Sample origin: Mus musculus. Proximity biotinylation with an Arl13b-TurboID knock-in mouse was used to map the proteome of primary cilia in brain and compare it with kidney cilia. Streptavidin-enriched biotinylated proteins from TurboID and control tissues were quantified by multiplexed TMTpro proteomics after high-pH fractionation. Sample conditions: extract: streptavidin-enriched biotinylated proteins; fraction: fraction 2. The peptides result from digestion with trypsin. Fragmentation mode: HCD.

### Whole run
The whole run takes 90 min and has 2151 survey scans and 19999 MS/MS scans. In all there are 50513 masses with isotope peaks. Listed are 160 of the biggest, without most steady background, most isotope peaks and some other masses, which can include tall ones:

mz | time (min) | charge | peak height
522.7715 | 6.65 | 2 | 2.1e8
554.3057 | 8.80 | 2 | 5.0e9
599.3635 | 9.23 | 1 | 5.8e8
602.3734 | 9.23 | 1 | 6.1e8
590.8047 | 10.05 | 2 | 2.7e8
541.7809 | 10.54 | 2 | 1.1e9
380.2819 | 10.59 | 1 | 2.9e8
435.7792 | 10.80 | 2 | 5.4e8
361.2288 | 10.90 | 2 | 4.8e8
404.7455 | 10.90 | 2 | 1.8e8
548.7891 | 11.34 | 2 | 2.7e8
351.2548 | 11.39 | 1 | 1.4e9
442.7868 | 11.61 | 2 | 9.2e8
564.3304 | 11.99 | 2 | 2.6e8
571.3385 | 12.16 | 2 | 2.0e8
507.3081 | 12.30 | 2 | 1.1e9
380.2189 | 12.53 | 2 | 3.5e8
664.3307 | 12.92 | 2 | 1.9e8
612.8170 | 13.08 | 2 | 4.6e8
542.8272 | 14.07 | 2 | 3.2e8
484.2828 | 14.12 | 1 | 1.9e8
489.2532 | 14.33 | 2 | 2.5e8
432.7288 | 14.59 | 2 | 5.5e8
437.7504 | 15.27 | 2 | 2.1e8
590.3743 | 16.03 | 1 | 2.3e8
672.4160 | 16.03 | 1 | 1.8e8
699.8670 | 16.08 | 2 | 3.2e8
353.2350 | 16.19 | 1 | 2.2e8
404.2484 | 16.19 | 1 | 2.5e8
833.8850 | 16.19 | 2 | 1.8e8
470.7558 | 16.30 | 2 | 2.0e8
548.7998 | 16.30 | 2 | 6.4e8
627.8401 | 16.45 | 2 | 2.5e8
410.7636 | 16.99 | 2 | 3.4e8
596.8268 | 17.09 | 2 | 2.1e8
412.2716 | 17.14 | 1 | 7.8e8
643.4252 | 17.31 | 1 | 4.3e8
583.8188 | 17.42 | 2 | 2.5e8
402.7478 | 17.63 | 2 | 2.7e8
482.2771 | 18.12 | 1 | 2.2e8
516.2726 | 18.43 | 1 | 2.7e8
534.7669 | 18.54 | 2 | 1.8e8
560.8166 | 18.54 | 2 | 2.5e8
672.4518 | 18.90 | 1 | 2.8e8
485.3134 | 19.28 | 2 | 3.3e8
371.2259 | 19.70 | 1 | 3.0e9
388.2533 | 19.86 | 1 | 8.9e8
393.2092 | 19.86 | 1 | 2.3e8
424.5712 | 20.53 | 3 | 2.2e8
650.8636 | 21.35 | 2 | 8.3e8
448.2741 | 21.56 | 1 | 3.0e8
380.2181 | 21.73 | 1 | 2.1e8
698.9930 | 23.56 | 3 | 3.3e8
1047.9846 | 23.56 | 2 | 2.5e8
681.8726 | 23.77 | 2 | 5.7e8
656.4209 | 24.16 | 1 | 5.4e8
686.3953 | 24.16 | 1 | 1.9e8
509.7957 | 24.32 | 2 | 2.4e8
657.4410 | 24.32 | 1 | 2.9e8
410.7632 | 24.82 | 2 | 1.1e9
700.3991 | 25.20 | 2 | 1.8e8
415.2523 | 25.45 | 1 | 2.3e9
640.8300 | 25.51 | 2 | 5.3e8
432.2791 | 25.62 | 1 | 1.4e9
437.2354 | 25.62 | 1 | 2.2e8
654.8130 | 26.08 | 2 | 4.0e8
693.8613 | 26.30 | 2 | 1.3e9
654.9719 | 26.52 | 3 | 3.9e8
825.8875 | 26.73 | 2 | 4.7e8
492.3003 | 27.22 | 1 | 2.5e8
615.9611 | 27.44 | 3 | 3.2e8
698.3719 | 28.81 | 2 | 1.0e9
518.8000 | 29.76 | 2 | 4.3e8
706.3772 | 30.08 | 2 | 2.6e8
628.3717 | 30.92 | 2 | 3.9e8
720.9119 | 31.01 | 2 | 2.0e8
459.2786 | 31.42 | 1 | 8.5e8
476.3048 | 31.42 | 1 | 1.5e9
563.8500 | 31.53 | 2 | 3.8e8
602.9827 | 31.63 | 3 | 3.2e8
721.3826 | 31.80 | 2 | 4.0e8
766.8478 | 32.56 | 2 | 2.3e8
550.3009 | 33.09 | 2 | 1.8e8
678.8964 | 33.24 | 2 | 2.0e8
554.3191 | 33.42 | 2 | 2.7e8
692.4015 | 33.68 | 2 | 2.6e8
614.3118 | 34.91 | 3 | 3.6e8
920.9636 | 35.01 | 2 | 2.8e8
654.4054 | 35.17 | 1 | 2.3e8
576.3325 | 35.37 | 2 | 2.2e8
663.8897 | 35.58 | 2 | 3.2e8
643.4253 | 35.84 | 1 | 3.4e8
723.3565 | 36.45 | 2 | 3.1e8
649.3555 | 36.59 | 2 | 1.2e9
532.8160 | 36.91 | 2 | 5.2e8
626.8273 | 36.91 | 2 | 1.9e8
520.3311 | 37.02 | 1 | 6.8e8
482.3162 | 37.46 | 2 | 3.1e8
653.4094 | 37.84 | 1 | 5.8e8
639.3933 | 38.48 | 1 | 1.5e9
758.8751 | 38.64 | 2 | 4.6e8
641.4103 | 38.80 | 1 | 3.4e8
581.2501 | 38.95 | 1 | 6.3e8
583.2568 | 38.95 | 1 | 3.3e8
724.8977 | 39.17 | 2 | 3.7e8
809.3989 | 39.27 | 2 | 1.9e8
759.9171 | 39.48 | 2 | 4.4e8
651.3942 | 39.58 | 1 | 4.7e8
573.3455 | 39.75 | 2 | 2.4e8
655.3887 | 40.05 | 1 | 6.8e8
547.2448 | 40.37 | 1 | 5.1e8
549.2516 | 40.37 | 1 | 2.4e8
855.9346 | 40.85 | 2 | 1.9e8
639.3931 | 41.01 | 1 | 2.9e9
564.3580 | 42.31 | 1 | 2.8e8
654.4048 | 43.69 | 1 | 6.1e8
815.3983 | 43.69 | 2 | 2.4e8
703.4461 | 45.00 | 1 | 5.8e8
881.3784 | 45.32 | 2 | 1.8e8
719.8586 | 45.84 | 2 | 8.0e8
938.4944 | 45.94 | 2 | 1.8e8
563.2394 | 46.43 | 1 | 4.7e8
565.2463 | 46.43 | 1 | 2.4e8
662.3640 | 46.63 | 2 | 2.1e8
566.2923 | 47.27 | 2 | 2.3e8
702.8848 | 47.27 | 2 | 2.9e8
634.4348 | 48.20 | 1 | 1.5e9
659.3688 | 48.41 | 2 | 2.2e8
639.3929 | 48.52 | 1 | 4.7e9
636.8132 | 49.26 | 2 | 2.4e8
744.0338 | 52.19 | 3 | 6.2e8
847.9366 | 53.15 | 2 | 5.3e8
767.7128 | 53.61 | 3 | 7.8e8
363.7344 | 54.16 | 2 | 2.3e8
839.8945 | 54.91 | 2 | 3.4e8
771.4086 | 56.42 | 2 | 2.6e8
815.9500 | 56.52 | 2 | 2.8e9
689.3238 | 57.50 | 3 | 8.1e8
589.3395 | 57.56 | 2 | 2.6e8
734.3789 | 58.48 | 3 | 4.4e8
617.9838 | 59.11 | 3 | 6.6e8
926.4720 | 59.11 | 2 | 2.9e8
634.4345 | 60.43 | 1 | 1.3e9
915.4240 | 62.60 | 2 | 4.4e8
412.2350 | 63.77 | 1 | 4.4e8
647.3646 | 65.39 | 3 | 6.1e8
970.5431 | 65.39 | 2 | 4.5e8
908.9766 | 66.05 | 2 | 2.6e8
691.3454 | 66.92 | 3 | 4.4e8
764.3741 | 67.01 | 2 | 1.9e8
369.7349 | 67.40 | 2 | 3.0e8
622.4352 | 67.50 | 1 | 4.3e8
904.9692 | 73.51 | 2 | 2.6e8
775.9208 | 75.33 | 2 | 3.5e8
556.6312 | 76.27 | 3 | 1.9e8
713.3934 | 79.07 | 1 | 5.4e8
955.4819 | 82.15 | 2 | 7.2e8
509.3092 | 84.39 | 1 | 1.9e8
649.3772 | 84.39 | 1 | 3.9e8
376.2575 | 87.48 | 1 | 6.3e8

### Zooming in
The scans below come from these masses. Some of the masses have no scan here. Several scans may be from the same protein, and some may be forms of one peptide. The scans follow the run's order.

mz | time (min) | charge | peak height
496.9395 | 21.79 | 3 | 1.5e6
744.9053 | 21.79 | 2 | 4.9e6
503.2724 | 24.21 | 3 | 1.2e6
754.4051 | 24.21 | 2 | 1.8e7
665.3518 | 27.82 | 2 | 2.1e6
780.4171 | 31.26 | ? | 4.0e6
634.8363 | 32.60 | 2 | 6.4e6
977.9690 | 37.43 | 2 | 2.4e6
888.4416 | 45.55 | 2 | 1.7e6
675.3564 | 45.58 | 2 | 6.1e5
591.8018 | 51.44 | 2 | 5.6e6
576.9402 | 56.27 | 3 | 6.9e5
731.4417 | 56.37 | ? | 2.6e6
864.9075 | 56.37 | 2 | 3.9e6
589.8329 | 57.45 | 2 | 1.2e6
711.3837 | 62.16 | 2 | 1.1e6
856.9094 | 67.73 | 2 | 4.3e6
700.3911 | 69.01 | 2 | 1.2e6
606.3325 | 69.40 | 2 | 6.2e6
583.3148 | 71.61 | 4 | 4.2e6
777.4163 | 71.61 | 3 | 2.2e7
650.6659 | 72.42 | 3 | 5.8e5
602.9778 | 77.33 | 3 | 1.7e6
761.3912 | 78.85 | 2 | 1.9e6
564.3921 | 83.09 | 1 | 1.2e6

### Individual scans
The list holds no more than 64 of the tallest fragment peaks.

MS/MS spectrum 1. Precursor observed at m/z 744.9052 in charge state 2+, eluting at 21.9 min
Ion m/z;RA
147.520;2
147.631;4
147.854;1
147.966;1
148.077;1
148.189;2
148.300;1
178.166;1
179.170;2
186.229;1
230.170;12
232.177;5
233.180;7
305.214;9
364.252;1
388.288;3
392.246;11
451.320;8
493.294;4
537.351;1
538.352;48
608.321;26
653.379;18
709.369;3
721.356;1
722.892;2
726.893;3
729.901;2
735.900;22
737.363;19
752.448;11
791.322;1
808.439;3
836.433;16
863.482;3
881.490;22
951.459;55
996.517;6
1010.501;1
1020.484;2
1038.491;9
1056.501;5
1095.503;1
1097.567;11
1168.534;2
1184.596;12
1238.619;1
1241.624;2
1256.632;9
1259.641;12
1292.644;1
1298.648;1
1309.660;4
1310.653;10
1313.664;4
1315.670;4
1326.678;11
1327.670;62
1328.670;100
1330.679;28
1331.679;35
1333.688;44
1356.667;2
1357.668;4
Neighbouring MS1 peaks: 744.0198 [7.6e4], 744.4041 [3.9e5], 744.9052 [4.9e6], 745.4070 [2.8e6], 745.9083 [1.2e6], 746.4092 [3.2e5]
Peaks accounted for:
305.214	tag ion
364.252	a1
392.246	b1
451.320	y1
493.294	b2
538.352	y2
608.321	b3
653.379	y3
709.369	a4
735.900	p-H2O++
737.363	b4
752.448	y4
808.439	a5
836.433	b5
863.482	y5-H2O
881.490	y5
951.459	b6
996.517	y6
1010.501	a7
1020.484	b7-H2O
1038.491	b7
1097.567	y7
Ranked matches:
1. [TMTpro]-STDEVDSK[TMTpro] (prob. 0.99)
Protein: Spectrin beta chain, non-erythrocytic 1 (Sptbn1, Q62261)

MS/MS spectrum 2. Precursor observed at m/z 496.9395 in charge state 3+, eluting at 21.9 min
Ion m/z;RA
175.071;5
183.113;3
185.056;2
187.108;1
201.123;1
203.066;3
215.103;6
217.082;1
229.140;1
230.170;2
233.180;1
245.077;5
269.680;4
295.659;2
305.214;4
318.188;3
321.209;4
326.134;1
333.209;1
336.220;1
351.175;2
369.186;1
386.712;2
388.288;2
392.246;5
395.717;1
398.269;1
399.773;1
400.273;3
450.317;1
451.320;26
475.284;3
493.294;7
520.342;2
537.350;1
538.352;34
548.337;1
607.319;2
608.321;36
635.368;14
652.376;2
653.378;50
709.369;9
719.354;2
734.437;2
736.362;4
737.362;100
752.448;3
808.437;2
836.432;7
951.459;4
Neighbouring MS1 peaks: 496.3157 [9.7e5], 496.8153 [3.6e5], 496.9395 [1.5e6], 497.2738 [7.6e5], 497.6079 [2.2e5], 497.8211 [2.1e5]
The same neutral mass as scan 1, in a different charge state and at about the same time. Recurring here: scan 1's b3, b4, b5, b6, y1, y2, y3 and y4.
Peaks accounted for:
175.071	int DS-CO
185.056	int DS-H2O
187.108	int VD-CO
203.066	int DS
215.103	int VD
217.082	int TD
245.077	int DE
269.680	y2++
305.214	tag ion
318.188	y3-H2O++
392.246	b1
451.320	y1
475.284	b2-H2O
493.294	b2
520.342	y2-H2O
538.352	y2
608.321	b3
635.368	y3-H2O
653.378	y3
709.369	a4
719.354	b4-H2O
734.437	y4-H2O
737.362	b4
752.448	y4
808.437	a5
836.432	b5
951.459	b6
Ranked matches:
1. [TMTpro]-STDEVDSK[TMTpro] (prob. 0.99)
Protein: Spectrin beta chain, non-erythrocytic 1 (Sptbn1, Q62261)

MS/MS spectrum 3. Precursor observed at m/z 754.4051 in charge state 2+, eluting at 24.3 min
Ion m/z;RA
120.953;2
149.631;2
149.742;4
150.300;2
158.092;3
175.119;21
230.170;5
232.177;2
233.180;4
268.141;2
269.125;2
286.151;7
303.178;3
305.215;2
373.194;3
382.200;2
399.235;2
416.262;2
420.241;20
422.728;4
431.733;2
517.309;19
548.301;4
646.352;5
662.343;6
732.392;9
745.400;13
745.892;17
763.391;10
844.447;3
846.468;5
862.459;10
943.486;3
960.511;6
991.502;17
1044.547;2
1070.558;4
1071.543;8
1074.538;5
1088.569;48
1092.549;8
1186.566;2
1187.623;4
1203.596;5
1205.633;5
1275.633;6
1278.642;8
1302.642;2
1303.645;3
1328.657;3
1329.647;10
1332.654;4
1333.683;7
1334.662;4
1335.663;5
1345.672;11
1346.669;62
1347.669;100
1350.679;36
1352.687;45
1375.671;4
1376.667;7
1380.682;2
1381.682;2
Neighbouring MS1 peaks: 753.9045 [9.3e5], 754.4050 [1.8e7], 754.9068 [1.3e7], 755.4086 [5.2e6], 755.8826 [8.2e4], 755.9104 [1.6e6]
Peaks accounted for:
158.092	y1-NH3
175.119	y1
286.151	y2-NH3
303.178	y2
305.215	tag ion
399.235	y3-NH3
416.262	y3
420.241	b1
517.309	y4
548.301	b2
646.352	y5
662.343	b3
745.400	p-H2O++
745.892	p-NH3++
763.391	b4
844.447	b5-H2O
846.468	y7
862.459	b5
943.486	y8-NH3
960.511	y8
991.502	b6
1070.558	y9-H2O
1071.543	y9-NH3
1074.538	b7-H2O
1088.569	y9
1092.549	b7
1187.623	b8-H2O
1205.633	b8
1333.683	b9
Ranked matches:
1. [TMTpro]-DQNTVETLQR (prob. 0.99)
Protein: Spectrin beta chain, non-erythrocytic 1 (Sptbn1, Q62261)

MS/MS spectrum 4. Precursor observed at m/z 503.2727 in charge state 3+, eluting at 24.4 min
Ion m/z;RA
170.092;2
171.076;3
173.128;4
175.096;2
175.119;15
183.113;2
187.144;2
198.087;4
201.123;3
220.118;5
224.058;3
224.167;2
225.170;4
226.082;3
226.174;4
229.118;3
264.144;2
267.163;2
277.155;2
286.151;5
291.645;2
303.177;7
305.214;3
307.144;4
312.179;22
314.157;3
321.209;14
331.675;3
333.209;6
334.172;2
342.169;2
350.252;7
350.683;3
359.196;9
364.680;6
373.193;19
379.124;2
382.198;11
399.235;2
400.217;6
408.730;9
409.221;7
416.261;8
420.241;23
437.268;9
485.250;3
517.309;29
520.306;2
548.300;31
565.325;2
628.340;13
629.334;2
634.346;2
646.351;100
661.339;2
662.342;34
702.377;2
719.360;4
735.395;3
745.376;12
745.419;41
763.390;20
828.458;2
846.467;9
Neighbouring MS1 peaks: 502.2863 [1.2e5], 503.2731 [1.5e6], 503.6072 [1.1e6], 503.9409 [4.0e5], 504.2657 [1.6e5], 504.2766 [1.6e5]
The same neutral mass as scan 3, in a different charge state and at about the same time. Shared peaks include that scan's b3, b4, y1, y2, y3, y4, y5 and y7.
Peaks accounted for:
173.128	int TV-CO
175.119	y1
183.113	int TV-H2O
201.123	int TV
229.118	int VE
286.151	y2-NH3
303.177	y2
305.214	tag ion
399.235	y3-NH3
416.261	y3
420.241	b1
517.309	y4
520.306	a2
548.300	b2
628.340	y5-H2O
634.346	a3
646.351	y5
662.342	b3
735.395	a4
745.376	b4-H2O
745.419	y6
763.390	b4
828.458	y7-H2O
846.467	y7
Ranked matches:
1. [TMTpro]-DQNTVETLQR (prob. 0.99)
Protein: Spectrin beta chain, non-erythrocytic 1 (Sptbn1, Q62261)

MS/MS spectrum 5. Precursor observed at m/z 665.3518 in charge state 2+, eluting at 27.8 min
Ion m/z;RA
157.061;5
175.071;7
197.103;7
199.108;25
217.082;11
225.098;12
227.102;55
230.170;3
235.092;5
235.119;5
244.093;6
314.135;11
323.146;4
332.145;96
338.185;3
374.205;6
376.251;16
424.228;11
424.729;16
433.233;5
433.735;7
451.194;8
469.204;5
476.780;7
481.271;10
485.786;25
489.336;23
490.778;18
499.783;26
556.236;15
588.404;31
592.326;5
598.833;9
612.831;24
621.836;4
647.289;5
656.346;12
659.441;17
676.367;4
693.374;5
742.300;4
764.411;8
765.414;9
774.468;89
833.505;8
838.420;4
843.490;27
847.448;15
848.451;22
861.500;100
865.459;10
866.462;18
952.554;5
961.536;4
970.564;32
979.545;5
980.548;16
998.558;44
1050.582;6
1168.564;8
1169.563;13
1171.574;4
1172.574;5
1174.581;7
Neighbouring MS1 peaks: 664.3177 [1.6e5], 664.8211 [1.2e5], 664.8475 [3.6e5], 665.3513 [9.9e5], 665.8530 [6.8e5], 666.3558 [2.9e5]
Peaks accounted for:
197.103	int SH-CO
199.108	int PE-CO
217.082	y2-H2O
225.098	int SH
227.102	int PE
235.092	y2
235.119	int HP
314.135	y3-H2O
332.145	y3
376.251	b1
451.194	y4-H2O
469.204	y4
489.336	b2
490.778	b7-H2O++
499.783	b7++
556.236	y5
588.404	b3
612.831	b9++
656.346	p-H2O++
659.441	b4
742.300	y7
774.468	b5
833.505	a6
843.490	b6-H2O
861.500	b6
970.564	a7
980.548	b7-H2O
998.558	b7
Ranked matches:
1. [TMTpro]-ALVADSHPES (prob. 0.99)
Protein: Spectrin beta chain, non-erythrocytic 1 (Sptbn1, Q62261)

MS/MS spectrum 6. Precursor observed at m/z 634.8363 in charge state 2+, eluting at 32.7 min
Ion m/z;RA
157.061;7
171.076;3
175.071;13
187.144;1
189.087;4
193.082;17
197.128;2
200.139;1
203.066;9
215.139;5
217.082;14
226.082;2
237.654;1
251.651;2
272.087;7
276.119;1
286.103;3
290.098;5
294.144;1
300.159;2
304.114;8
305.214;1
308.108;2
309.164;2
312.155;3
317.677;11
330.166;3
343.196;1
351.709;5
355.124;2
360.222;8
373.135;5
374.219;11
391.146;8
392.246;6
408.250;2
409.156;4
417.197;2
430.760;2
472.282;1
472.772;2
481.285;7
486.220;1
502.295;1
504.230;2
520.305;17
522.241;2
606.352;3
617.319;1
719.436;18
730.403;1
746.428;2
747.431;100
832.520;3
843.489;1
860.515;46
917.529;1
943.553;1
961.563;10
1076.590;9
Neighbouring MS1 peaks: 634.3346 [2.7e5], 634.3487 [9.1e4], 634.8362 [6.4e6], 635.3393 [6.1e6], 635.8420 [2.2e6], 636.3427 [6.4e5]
Peaks accounted for:
175.071	y2-H2O
187.144	int IT-CO
189.087	int TD-CO
193.082	y2
197.128	int IT-H2O
203.066	int DS
215.139	int IT
217.082	int TD
286.103	int TDS-H2O
290.098	y3-H2O
304.114	int TDS
305.214	tag ion
308.108	y3
312.155	int ITD-H2O
330.166	int ITD
391.146	y4-H2O
392.246	b1
409.156	y4
417.197	int ITDS
502.295	b2-H2O
504.230	y5-H2O
520.305	b2
522.241	y5
606.352	a3
617.319	b3-NH3
719.436	a4
730.403	b4-NH3
747.431	b4
832.520	a5
843.489	b5-NH3
860.515	b5
943.553	b6-H2O
961.563	b6
1076.590	b7
Ranked matches:
1. [TMTpro]-SQNIITDSS (prob. 0.99)
Protein: Spectrin beta chain, non-erythrocytic 1 (Sptbn1, Q62261)

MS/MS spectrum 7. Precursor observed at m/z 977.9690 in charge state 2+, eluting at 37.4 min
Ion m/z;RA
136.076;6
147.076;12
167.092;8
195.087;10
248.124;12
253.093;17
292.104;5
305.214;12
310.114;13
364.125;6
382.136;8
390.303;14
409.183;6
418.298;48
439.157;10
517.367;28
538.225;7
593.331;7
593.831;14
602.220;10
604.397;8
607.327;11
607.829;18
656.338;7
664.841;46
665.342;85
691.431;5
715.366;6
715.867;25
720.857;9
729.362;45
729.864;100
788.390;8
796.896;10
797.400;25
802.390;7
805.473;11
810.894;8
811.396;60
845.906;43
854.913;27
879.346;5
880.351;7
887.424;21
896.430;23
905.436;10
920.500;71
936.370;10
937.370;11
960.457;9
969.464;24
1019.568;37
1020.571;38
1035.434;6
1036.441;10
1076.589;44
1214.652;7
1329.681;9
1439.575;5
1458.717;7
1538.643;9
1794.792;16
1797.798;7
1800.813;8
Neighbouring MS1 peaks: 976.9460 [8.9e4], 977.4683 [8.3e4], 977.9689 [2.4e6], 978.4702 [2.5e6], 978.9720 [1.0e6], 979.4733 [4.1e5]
Peaks accounted for:
136.076	Y immonium
147.076	y1
167.092	int GH-CO
195.087	int GH
248.124	y2
253.093	int HD
305.214	tag ion
310.114	int GHD
364.125	int HDE-H2O
382.136	int HDE
390.303	a1
409.183	int DVGH
418.298	b1
439.157	int GHDE
517.367	b2
604.397	b3
607.327	b9++
664.841	b10++
691.431	b4
729.362	b11++
805.473	b5
810.894	b12++
879.346	y7
920.500	b6
936.370	y8
937.370	y8 isotope
969.464	p-NH3++
1019.568	b7
1020.571	b7 isotope
1035.434	y9
1076.589	b8
Ranked matches:
1. [TMTpro]-IVSSNDVGHDEYSTQ (prob. 0.99)
Protein: Spectrin beta chain, non-erythrocytic 1 (Sptbn1, Q62261)

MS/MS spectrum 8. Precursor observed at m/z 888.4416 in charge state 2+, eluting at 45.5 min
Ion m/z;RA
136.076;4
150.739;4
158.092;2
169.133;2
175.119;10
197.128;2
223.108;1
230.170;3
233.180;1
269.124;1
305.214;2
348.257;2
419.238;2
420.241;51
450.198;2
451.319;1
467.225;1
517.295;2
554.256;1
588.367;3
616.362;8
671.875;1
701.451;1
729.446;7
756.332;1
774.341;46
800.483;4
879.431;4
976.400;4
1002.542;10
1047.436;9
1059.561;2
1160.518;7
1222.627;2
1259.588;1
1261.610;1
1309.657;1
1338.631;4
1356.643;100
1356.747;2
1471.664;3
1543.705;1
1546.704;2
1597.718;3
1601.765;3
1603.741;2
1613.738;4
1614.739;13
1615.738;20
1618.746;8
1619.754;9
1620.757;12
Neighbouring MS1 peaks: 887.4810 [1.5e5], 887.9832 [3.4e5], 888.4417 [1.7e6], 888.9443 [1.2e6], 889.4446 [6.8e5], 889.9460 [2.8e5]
Peaks accounted for:
136.076	Y immonium
158.092	y1-NH3
169.133	int PV-CO
175.119	y1
197.128	int PV
305.214	tag ion
420.241	b1
450.198	y3-NH3
467.225	y3
517.295	b2
554.256	y4
588.367	a3
616.362	b3
701.451	a4
729.446	b4
756.332	y6-H2O
774.341	y6
800.483	b5
879.431	p-H2O++
976.400	y8
1002.542	b7
1047.436	y9
1059.561	b8
1160.518	y10
1222.627	b9
1259.588	y11
1309.657	b10
1338.631	y12-H2O
1356.643	y12
1601.765	b12
Ranked matches:
1. [TMTpro]-DPVIASDGYSYER (prob. 0.99)
Protein: WD repeat, SAM and U-box domain-containing protein 1 (Wdsub1, Q9D0I6)

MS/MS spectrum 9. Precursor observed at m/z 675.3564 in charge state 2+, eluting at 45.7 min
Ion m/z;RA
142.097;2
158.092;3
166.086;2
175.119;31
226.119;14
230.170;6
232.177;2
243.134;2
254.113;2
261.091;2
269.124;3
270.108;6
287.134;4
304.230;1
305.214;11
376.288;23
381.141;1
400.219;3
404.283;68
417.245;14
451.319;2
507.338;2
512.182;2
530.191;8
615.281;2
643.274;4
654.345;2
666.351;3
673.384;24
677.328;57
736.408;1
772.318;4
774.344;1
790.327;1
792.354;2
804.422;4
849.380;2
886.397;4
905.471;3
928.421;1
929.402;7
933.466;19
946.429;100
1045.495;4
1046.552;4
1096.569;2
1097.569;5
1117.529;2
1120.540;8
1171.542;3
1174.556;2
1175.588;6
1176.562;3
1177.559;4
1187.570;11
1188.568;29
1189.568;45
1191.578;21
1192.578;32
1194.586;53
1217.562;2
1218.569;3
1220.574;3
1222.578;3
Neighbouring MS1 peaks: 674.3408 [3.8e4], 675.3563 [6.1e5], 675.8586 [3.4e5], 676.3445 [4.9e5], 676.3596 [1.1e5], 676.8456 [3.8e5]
Peaks accounted for:
158.092	y1-NH3
175.119	y1
243.134	int EI
261.091	int ME
270.108	int PGD
287.134	y2-NH3
305.214	tag ion
376.288	a1
400.219	y3-NH3
404.283	b1
417.245	y3
530.191	int PGDME
643.274	int PGDMEI
666.351	p-H2O++
673.384	b4
677.328	y5
774.344	y6-H2O
792.354	y6
804.422	b5
849.380	y7
905.471	a6
928.421	y8-H2O
929.402	y8-NH3
933.466	b6
946.429	y8
1046.552	b7
1175.588	b8
Ranked matches:
1. [TMTpro]-VPGDMEIER (prob. 0.99)
Protein: Cytoglobin (Cygb, Q9CX80)

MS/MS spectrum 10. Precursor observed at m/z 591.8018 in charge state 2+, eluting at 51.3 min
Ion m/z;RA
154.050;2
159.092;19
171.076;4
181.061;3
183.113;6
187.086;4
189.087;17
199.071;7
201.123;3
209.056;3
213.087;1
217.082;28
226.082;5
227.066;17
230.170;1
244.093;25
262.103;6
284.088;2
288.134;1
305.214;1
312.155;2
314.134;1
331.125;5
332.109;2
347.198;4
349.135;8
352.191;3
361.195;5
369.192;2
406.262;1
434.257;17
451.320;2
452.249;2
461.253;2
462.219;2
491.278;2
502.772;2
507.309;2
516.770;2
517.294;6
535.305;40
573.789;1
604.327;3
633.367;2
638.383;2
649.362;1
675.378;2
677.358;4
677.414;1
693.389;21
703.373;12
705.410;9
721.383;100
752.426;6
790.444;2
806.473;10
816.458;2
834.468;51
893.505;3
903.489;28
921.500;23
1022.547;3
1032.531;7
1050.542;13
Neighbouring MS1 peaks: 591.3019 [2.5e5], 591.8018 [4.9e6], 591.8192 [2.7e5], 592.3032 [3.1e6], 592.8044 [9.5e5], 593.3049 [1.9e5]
Peaks accounted for:
159.092	W immonium
183.113	int LS-H2O
189.087	int SE-CO
199.071	int SE-H2O
201.123	int LS
217.082	int SE
244.093	y2-H2O
262.103	y2
288.134	int TW
305.214	tag ion
331.125	y3-H2O
332.109	y3-NH3
349.135	y3
406.262	a1
434.257	b1
462.219	y4
507.309	a2
517.294	b2-H2O
535.305	b2
693.389	a3
703.373	b3-H2O
721.383	b3
806.473	a4
816.458	b4-H2O
834.468	b4
893.505	a5
903.489	b5-H2O
921.500	b5
1022.547	a6
1032.531	b6-H2O
1050.542	b6
Ranked matches:
1. [TMTpro]-ETWLSEN (prob. 0.99)
Protein: Spectrin beta chain, non-erythrocytic 1 (Sptbn1, Q62261)

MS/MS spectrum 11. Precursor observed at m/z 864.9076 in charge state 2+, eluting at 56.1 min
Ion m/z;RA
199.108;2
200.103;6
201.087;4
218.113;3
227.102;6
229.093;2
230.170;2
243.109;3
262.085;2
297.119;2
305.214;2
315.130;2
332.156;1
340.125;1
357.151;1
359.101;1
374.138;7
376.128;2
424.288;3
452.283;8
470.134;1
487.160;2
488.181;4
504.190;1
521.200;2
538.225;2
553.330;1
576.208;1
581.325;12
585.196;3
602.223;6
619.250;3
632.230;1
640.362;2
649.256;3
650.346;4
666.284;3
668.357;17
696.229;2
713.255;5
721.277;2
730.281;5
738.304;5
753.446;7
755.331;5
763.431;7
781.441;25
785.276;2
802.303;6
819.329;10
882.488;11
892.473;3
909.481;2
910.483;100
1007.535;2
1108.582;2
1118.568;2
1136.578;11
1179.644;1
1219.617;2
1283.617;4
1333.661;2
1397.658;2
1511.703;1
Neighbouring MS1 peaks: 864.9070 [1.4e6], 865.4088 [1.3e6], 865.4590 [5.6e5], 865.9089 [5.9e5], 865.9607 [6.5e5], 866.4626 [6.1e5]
Peaks accounted for:
199.108	int EP-CO
200.103	y2-H2O
201.087	y2-NH3
218.113	y2
227.102	int EP
229.093	int NN
243.109	int NQ
262.085	int M[Oxidation]N
305.214	tag ion
315.130	y3-NH3
332.156	y3
357.151	int NNQ
374.138	int PEM[Oxidation]
376.128	int M[Oxidation]NN
424.288	a1
452.283	b1
488.181	int PEM[Oxidation]N
504.190	int M[Oxidation]NNQ
553.330	a2
576.208	y5-NH3
581.325	b2
602.223	int PEM[Oxidation]NN
640.362	a3
650.346	b3-H2O
668.357	b3
730.281	int PEM[Oxidation]NNQ
753.446	a4
755.331	y7-CH4SO
763.431	b4-H2O
781.441	b4
802.303	y7-NH3
819.329	y7
882.488	a5
892.473	b5-H2O
910.483	b5
1007.535	b6
1108.582	a7
1118.568	b7-H2O
1136.578	b7
1219.617	b8-CH4SO
1283.617	b8
1333.661	b9-CH4SO
1397.658	b9
1511.703	b10
Ranked matches:
1. [TMTpro]-FESLEPEM[Oxidation]NNQA (prob. 0.99)
Protein: Spectrin beta chain, non-erythrocytic 1 (Sptbn1, Q62261)

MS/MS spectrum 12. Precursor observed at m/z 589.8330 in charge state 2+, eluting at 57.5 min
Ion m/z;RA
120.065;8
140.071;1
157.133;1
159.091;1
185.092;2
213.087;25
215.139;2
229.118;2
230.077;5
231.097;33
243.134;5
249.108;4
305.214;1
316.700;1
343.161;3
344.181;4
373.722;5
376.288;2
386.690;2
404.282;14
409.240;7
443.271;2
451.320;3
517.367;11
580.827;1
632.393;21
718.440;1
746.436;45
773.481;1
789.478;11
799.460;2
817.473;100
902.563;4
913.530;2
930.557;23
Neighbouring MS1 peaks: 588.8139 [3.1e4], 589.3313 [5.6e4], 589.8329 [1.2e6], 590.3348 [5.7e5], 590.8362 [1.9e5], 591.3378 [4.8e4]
Peaks accounted for:
120.065	y1
215.139	int IE-CO
229.118	int LD
230.077	int DN
231.097	y2-H2O
243.134	int IE
249.108	y2
305.214	tag ion
343.161	int LDN
344.181	y3-H2O
376.288	a1
404.282	b1
517.367	b2
580.827	p-H2O++
632.393	b3
718.440	a4
746.436	b4
789.478	a5
799.460	b5-H2O
817.473	b5
902.563	a6
913.530	b6-NH3
930.557	b6
Ranked matches:
1. [TMTpro]-VLDNAIET (prob. 0.99)
Protein: Spectrin beta chain, non-erythrocytic 1 (Sptbn1, Q62261)

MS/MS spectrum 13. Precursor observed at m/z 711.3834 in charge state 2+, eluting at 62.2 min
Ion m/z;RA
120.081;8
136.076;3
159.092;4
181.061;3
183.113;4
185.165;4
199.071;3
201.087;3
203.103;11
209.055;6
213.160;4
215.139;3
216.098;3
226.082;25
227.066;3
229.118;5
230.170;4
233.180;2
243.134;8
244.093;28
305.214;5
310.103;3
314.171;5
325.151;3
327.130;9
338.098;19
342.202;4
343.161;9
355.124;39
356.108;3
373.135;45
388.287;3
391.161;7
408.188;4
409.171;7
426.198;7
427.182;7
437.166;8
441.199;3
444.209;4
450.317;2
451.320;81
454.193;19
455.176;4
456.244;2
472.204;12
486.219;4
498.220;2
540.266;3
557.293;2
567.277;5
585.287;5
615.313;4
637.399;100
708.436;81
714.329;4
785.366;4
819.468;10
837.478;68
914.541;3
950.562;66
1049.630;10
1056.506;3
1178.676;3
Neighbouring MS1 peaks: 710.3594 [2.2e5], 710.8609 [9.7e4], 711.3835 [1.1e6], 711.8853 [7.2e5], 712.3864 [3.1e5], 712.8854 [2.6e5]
Peaks accounted for:
159.092	W immonium
185.165	int VL-CO
201.087	int EA
213.160	int VL
215.139	int LE-CO
216.098	a2
226.082	b2-H2O
227.066	b2-NH3
229.118	int EV
243.134	int LE
244.093	b2
305.214	tag ion
314.171	int LEA
325.151	int NEV-H2O
342.202	int EVL
343.161	int NEV
355.124	b3-H2O
356.108	b3-NH3
373.135	b3
444.209	a4
451.320	y1
454.193	b4-H2O
455.176	b4-NH3
456.244	int NEVL
472.204	b4
557.293	a5
567.277	b5-H2O
585.287	b5
637.399	y2
708.436	y3
714.329	b6
785.366	b7
819.468	y4-H2O
837.478	y4
950.562	y5
1049.630	y6
1178.676	y7
Ranked matches:
1. ENEVLEAWK[TMTpro] (prob. 0.99)
Protein: Spectrin beta chain, non-erythrocytic 1 (Sptbn1, Q62261)

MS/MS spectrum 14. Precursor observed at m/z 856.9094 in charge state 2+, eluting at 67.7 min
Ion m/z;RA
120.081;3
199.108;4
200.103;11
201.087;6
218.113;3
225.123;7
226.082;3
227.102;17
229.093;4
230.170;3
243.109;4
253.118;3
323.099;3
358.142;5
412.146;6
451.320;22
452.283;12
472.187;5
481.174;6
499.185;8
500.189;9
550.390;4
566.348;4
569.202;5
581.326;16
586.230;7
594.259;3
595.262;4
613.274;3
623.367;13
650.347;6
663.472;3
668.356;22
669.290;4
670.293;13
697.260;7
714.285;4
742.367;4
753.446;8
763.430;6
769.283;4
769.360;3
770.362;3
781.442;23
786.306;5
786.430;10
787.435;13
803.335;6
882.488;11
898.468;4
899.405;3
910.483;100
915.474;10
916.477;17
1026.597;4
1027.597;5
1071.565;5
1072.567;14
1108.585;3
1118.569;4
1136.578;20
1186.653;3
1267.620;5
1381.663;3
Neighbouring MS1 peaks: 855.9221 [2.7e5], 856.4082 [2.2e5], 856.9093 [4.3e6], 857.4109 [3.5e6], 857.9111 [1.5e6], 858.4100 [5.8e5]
Relative to scan 11, this peptide measures about 16.00 Da lighter. Shared peaks include scan 11's b1, b2, b3, b4, b5, b7 and y2. Moved by the same mass: scan 11's b8 to 1267.620, b9 to 1381.663, y7 to 803.335.
Peaks accounted for:
120.081	F immonium
199.108	int EP-CO
200.103	y2-H2O
201.087	y2-NH3
218.113	y2
227.102	int EP
229.093	int NN
243.109	int NQ
358.142	int PEM
452.283	b1
472.187	int PEMN
581.326	b2
586.230	int PEMNN
650.347	b3-H2O
668.356	b3
714.285	int PEMNNQ
753.446	a4
763.430	b4-H2O
781.442	b4
786.306	y7-NH3
803.335	y7
882.488	a5
910.483	b5
1108.585	a7
1118.569	b7-H2O
1136.578	b7
1267.620	b8
1381.663	b9
Ranked matches:
1. [TMTpro]-FESLEPEMNNQA (prob. 0.99)
Protein: Spectrin beta chain, non-erythrocytic 1 (Sptbn1, Q62261)

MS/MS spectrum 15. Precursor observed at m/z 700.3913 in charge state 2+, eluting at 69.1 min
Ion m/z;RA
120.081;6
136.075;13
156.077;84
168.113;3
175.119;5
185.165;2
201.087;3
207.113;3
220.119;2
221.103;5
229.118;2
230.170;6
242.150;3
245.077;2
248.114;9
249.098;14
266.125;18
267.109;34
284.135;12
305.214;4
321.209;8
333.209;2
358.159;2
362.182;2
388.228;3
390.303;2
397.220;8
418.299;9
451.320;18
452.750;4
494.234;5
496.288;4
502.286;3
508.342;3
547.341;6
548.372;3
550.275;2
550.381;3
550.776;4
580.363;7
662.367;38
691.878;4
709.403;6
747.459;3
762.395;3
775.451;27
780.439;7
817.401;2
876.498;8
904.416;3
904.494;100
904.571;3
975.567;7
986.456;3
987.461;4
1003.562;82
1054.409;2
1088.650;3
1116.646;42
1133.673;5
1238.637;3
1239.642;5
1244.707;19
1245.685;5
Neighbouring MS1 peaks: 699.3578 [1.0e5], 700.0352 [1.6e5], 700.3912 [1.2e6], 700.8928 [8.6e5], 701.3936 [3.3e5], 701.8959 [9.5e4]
Peaks accounted for:
156.077	y1
229.118	int DL
242.150	int IQ
245.077	int ED
266.125	y2-H2O
267.109	y2-NH3
284.135	y2
305.214	tag ion
358.159	int EDL
390.303	a1
397.220	y3
418.299	b1
496.288	y4
547.341	b2
662.367	b3
691.878	p-NH3++
747.459	a4
775.451	b4
876.498	a5
904.494	b5
975.567	a6
1003.562	b6
1088.650	a7
1116.646	b7
1244.707	b8
Ranked matches:
1. [TMTpro]-LEDLEVIQH (prob. 0.99)
Protein: Spectrin beta chain, non-erythrocytic 1 (Sptbn1, Q62261)

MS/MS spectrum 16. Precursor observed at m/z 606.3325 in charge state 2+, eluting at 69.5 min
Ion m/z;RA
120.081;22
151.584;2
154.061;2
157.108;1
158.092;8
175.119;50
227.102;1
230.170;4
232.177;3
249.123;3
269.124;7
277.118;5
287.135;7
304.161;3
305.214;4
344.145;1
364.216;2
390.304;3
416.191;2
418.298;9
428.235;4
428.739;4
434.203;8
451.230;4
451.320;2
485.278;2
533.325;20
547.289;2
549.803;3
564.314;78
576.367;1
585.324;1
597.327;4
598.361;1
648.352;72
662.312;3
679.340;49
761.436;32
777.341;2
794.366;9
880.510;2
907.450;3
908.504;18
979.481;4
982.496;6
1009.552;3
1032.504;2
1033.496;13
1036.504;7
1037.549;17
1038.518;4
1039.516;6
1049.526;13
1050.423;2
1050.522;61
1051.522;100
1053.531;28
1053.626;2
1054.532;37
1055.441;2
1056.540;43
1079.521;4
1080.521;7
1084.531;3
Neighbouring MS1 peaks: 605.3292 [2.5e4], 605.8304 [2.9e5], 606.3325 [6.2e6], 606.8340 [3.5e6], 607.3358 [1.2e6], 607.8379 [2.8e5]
Peaks accounted for:
120.081	F immonium
157.108	y1-H2O
158.092	y1-NH3
175.119	y1
249.123	int FE-CO
277.118	int FE
287.135	y2-NH3
304.161	y2
305.214	tag ion
344.145	int DDI
390.304	a1
418.298	b1
434.203	y3-NH3
451.230	y3
533.325	b2
547.289	y4-NH3
564.314	y4
597.327	p-H2O++
648.352	b3
662.312	y5-NH3
679.340	y5
761.436	b4
777.341	y6-NH3
794.366	y6
880.510	a5
908.504	b5
1009.552	a6
1037.549	b6
Ranked matches:
1. [TMTpro]-IDDIFER (prob. 0.95)
Protein: Spectrin beta chain, non-erythrocytic 1 (Sptbn1, Q62261) (or a close relative)

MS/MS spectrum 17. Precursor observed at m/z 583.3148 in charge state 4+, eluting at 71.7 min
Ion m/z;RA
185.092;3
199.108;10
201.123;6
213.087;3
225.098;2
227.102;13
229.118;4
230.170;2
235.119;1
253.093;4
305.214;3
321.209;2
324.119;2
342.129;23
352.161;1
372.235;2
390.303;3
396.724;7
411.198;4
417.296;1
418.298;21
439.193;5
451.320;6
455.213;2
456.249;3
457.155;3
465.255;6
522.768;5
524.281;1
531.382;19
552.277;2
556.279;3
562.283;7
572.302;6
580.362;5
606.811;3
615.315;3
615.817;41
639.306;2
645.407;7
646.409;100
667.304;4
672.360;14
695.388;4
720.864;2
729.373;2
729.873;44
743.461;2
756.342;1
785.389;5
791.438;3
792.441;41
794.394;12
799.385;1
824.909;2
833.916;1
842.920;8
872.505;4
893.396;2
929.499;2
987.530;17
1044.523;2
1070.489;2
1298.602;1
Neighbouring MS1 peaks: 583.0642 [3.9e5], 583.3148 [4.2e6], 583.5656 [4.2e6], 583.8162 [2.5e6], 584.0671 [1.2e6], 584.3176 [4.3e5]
Peaks accounted for:
185.092	int DP-CO
199.108	int PE-CO
201.123	int IS
213.087	int DP
225.098	int DH-CO
227.102	int PE
229.118	int LD
235.119	int HP
253.093	int DH
305.214	tag ion
324.119	int DPE-H2O
342.129	int DPE
352.161	int VDH
390.303	a1
396.724	y4++
418.298	b1
439.193	int SVDH
451.320	y1
455.213	int LDPE
456.249	y5-H2O++
457.155	int DPED
465.255	y5++
522.768	y6++
531.382	b2
562.283	y12+++
572.302	y7++
580.362	y2
606.811	y8-H2O++
615.817	y8++
646.409	b3
672.360	y9++
695.388	y3
720.864	y10-H2O++
729.873	y10++
743.461	b4
785.389	y11-H2O++
792.441	y4
794.394	y11++
833.916	y12-H2O++
842.920	y12++
872.505	b5
929.499	y5
987.530	b6
1044.523	y6
Ranked matches:
1. [TMTpro]-LLDPEDISVDHPDEK[TMTpro] (prob. 0.99)
Protein: Spectrin beta chain, non-erythrocytic 1 (Sptbn1, Q62261)

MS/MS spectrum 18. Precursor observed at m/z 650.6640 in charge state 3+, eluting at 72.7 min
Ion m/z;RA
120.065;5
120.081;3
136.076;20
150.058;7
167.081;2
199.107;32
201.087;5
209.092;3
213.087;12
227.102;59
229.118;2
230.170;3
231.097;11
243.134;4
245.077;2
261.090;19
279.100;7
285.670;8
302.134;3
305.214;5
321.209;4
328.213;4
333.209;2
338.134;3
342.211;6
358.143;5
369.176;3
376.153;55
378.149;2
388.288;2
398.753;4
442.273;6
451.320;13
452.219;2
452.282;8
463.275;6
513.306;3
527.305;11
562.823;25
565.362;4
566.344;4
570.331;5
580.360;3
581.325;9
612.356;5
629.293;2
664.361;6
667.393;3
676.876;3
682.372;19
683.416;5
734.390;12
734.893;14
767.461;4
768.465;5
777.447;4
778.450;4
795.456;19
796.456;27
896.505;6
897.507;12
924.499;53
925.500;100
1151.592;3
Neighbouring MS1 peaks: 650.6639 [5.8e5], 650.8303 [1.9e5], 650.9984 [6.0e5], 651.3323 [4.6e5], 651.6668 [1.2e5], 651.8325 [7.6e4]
Peaks accounted for:
120.065	y1
136.076	Y immonium
231.097	y2-H2O
285.670	b2++
302.134	y3-H2O
305.214	tag ion
333.209	b3-H2O++
342.211	b3++
398.753	b4++
442.273	b1
463.275	b5++
527.305	b6++
562.823	b7++
570.331	b2
612.356	b8++
676.876	b9++
683.416	b3
734.390	b10++
734.893	b10++ isotope
Ranked matches:
1. [TMTpro]-HQILEQAVEDYAET (prob. 0.99)
Protein: Spectrin beta chain, non-erythrocytic 1 (Sptbn1, Q62261)

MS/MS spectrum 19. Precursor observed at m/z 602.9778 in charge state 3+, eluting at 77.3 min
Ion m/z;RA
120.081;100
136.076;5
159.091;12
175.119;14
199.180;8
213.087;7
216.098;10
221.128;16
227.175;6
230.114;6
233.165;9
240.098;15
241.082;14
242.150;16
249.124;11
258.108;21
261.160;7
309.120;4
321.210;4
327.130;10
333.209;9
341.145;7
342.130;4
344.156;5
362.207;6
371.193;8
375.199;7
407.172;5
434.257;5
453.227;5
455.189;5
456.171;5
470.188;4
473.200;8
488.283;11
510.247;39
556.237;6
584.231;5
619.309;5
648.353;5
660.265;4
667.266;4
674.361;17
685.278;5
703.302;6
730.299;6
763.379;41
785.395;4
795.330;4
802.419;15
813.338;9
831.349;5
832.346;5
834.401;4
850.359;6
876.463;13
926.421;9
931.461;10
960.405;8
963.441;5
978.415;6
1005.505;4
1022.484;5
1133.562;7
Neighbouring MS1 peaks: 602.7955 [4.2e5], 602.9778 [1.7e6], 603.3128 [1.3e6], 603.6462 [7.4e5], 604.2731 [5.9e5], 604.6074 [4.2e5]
Peaks accounted for:
159.091	W immonium
175.119	y1
371.193	int LEQ
375.199	y3
434.257	b1
488.283	y4
648.353	b3
674.361	y5
763.379	b4
785.395	y6-NH3
802.419	y6
876.463	b5
931.461	y7
1005.505	b6
1133.562	b7
Ranked matches:
1. [TMTpro]-EVDDLEQWIAER (prob. 0.99)
Protein: Spectrin beta chain, non-erythrocytic 1 (Sptbn1, Q62261)

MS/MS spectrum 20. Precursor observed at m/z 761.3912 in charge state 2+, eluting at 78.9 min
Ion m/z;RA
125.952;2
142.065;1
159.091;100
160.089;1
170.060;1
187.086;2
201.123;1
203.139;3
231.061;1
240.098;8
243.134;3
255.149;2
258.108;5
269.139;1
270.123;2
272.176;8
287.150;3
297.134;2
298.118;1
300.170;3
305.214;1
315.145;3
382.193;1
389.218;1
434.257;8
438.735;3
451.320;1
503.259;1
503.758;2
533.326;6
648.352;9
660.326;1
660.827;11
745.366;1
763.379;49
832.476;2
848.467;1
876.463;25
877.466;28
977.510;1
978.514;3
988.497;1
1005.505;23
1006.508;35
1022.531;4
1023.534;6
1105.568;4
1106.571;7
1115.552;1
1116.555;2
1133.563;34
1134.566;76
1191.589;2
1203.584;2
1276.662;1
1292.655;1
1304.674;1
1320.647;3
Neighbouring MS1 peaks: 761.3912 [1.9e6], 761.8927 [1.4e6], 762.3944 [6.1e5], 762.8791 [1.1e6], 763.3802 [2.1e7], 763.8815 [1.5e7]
Relative to scan 19, the neutral mass is about 285.14 Da lighter. Recurring here: that scan's b1, b3, b4, b5, b6 and b7. Moved by the same mass: scan 19's y4 to 203.139 (y2 here), y5 to 389.218 (y3 here).
Peaks accounted for:
159.091	W immonium
203.139	y2
231.061	int DD
240.098	int EQ-H2O
243.134	int LE
258.108	int EQ
272.176	int WI-CO
287.150	int QW-CO
300.170	int WI
305.214	tag ion
315.145	int QW
389.218	y3
434.257	b1
533.326	b2
648.352	b3
745.366	b4-H2O
763.379	b4
848.467	a5
876.463	b5
977.510	a6
1005.505	b6
1105.568	a7
1115.552	b7-H2O
1133.563	b7
Ranked matches:
1. [TMTpro]-EVDDLEQWIA (prob. 0.99)
Protein: Spectrin beta chain, non-erythrocytic 1 (Sptbn1, Q62261)

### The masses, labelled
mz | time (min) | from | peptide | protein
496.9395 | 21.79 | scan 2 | [TMTpro]-STDEVDSK[TMTpro] | Sptbn1
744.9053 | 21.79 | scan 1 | [TMTpro]-STDEVDSK[TMTpro] | Sptbn1
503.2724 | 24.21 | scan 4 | [TMTpro]-DQNTVETLQR | Sptbn1
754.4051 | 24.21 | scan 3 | [TMTpro]-DQNTVETLQR | Sptbn1
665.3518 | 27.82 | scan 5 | [TMTpro]-ALVADSHPES | Sptbn1
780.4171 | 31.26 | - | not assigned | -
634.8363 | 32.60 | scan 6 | [TMTpro]-SQNIITDSS | Sptbn1
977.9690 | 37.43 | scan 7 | [TMTpro]-IVSSNDVGHDEYSTQ | Sptbn1
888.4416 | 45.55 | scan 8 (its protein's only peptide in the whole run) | [TMTpro]-DPVIASDGYSYER | Wdsub1 (rests on one peptide)
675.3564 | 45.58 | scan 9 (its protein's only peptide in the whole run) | [TMTpro]-VPGDMEIER | Cygb (rests on one peptide)
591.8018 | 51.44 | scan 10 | [TMTpro]-ETWLSEN | Sptbn1
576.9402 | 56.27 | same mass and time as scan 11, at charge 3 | [TMTpro]-FESLEPEM[Oxidation]NNQA | Sptbn1
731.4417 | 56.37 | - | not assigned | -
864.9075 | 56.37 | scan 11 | [TMTpro]-FESLEPEM[Oxidation]NNQA | Sptbn1
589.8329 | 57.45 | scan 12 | [TMTpro]-VLDNAIET | Sptbn1
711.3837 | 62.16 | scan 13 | ENEVLEAWK[TMTpro] | Sptbn1
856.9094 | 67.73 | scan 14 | [TMTpro]-FESLEPEMNNQA | Sptbn1
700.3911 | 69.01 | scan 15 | [TMTpro]-LEDLEVIQH | Sptbn1
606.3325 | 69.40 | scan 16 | [TMTpro]-IDDIFER | Sptbn1 (or a close relative)
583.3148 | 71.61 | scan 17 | [TMTpro]-LLDPEDISVDHPDEK[TMTpro] | Sptbn1
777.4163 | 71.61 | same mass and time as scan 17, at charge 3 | [TMTpro]-LLDPEDISVDHPDEK[TMTpro] | Sptbn1
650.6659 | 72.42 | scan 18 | [TMTpro]-HQILEQAVEDYAET | Sptbn1
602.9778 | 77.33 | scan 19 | [TMTpro]-EVDDLEQWIAER | Sptbn1
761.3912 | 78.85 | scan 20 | [TMTpro]-EVDDLEQWIA | Sptbn1
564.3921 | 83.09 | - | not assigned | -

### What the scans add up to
- Scans 1, 2, 3, 4, 5, 6, 7, 10, 11, 12, 13, 14, 15, 16, 17, 18, 19 and 20: 15 peptides of Spectrin beta chain, non-erythrocytic 1 (Sptbn1, Q62261). These scans cover residues 250-264, 293-300, 435-441, 766-780, 881-889, 891-902, 1452-1459, 1541-1556, 1634-1647, 1657-1666, 1706-1717, 1835-1844 and 1886-1894 of its 2363 residues. 1 of the peptides could also come from a close relative.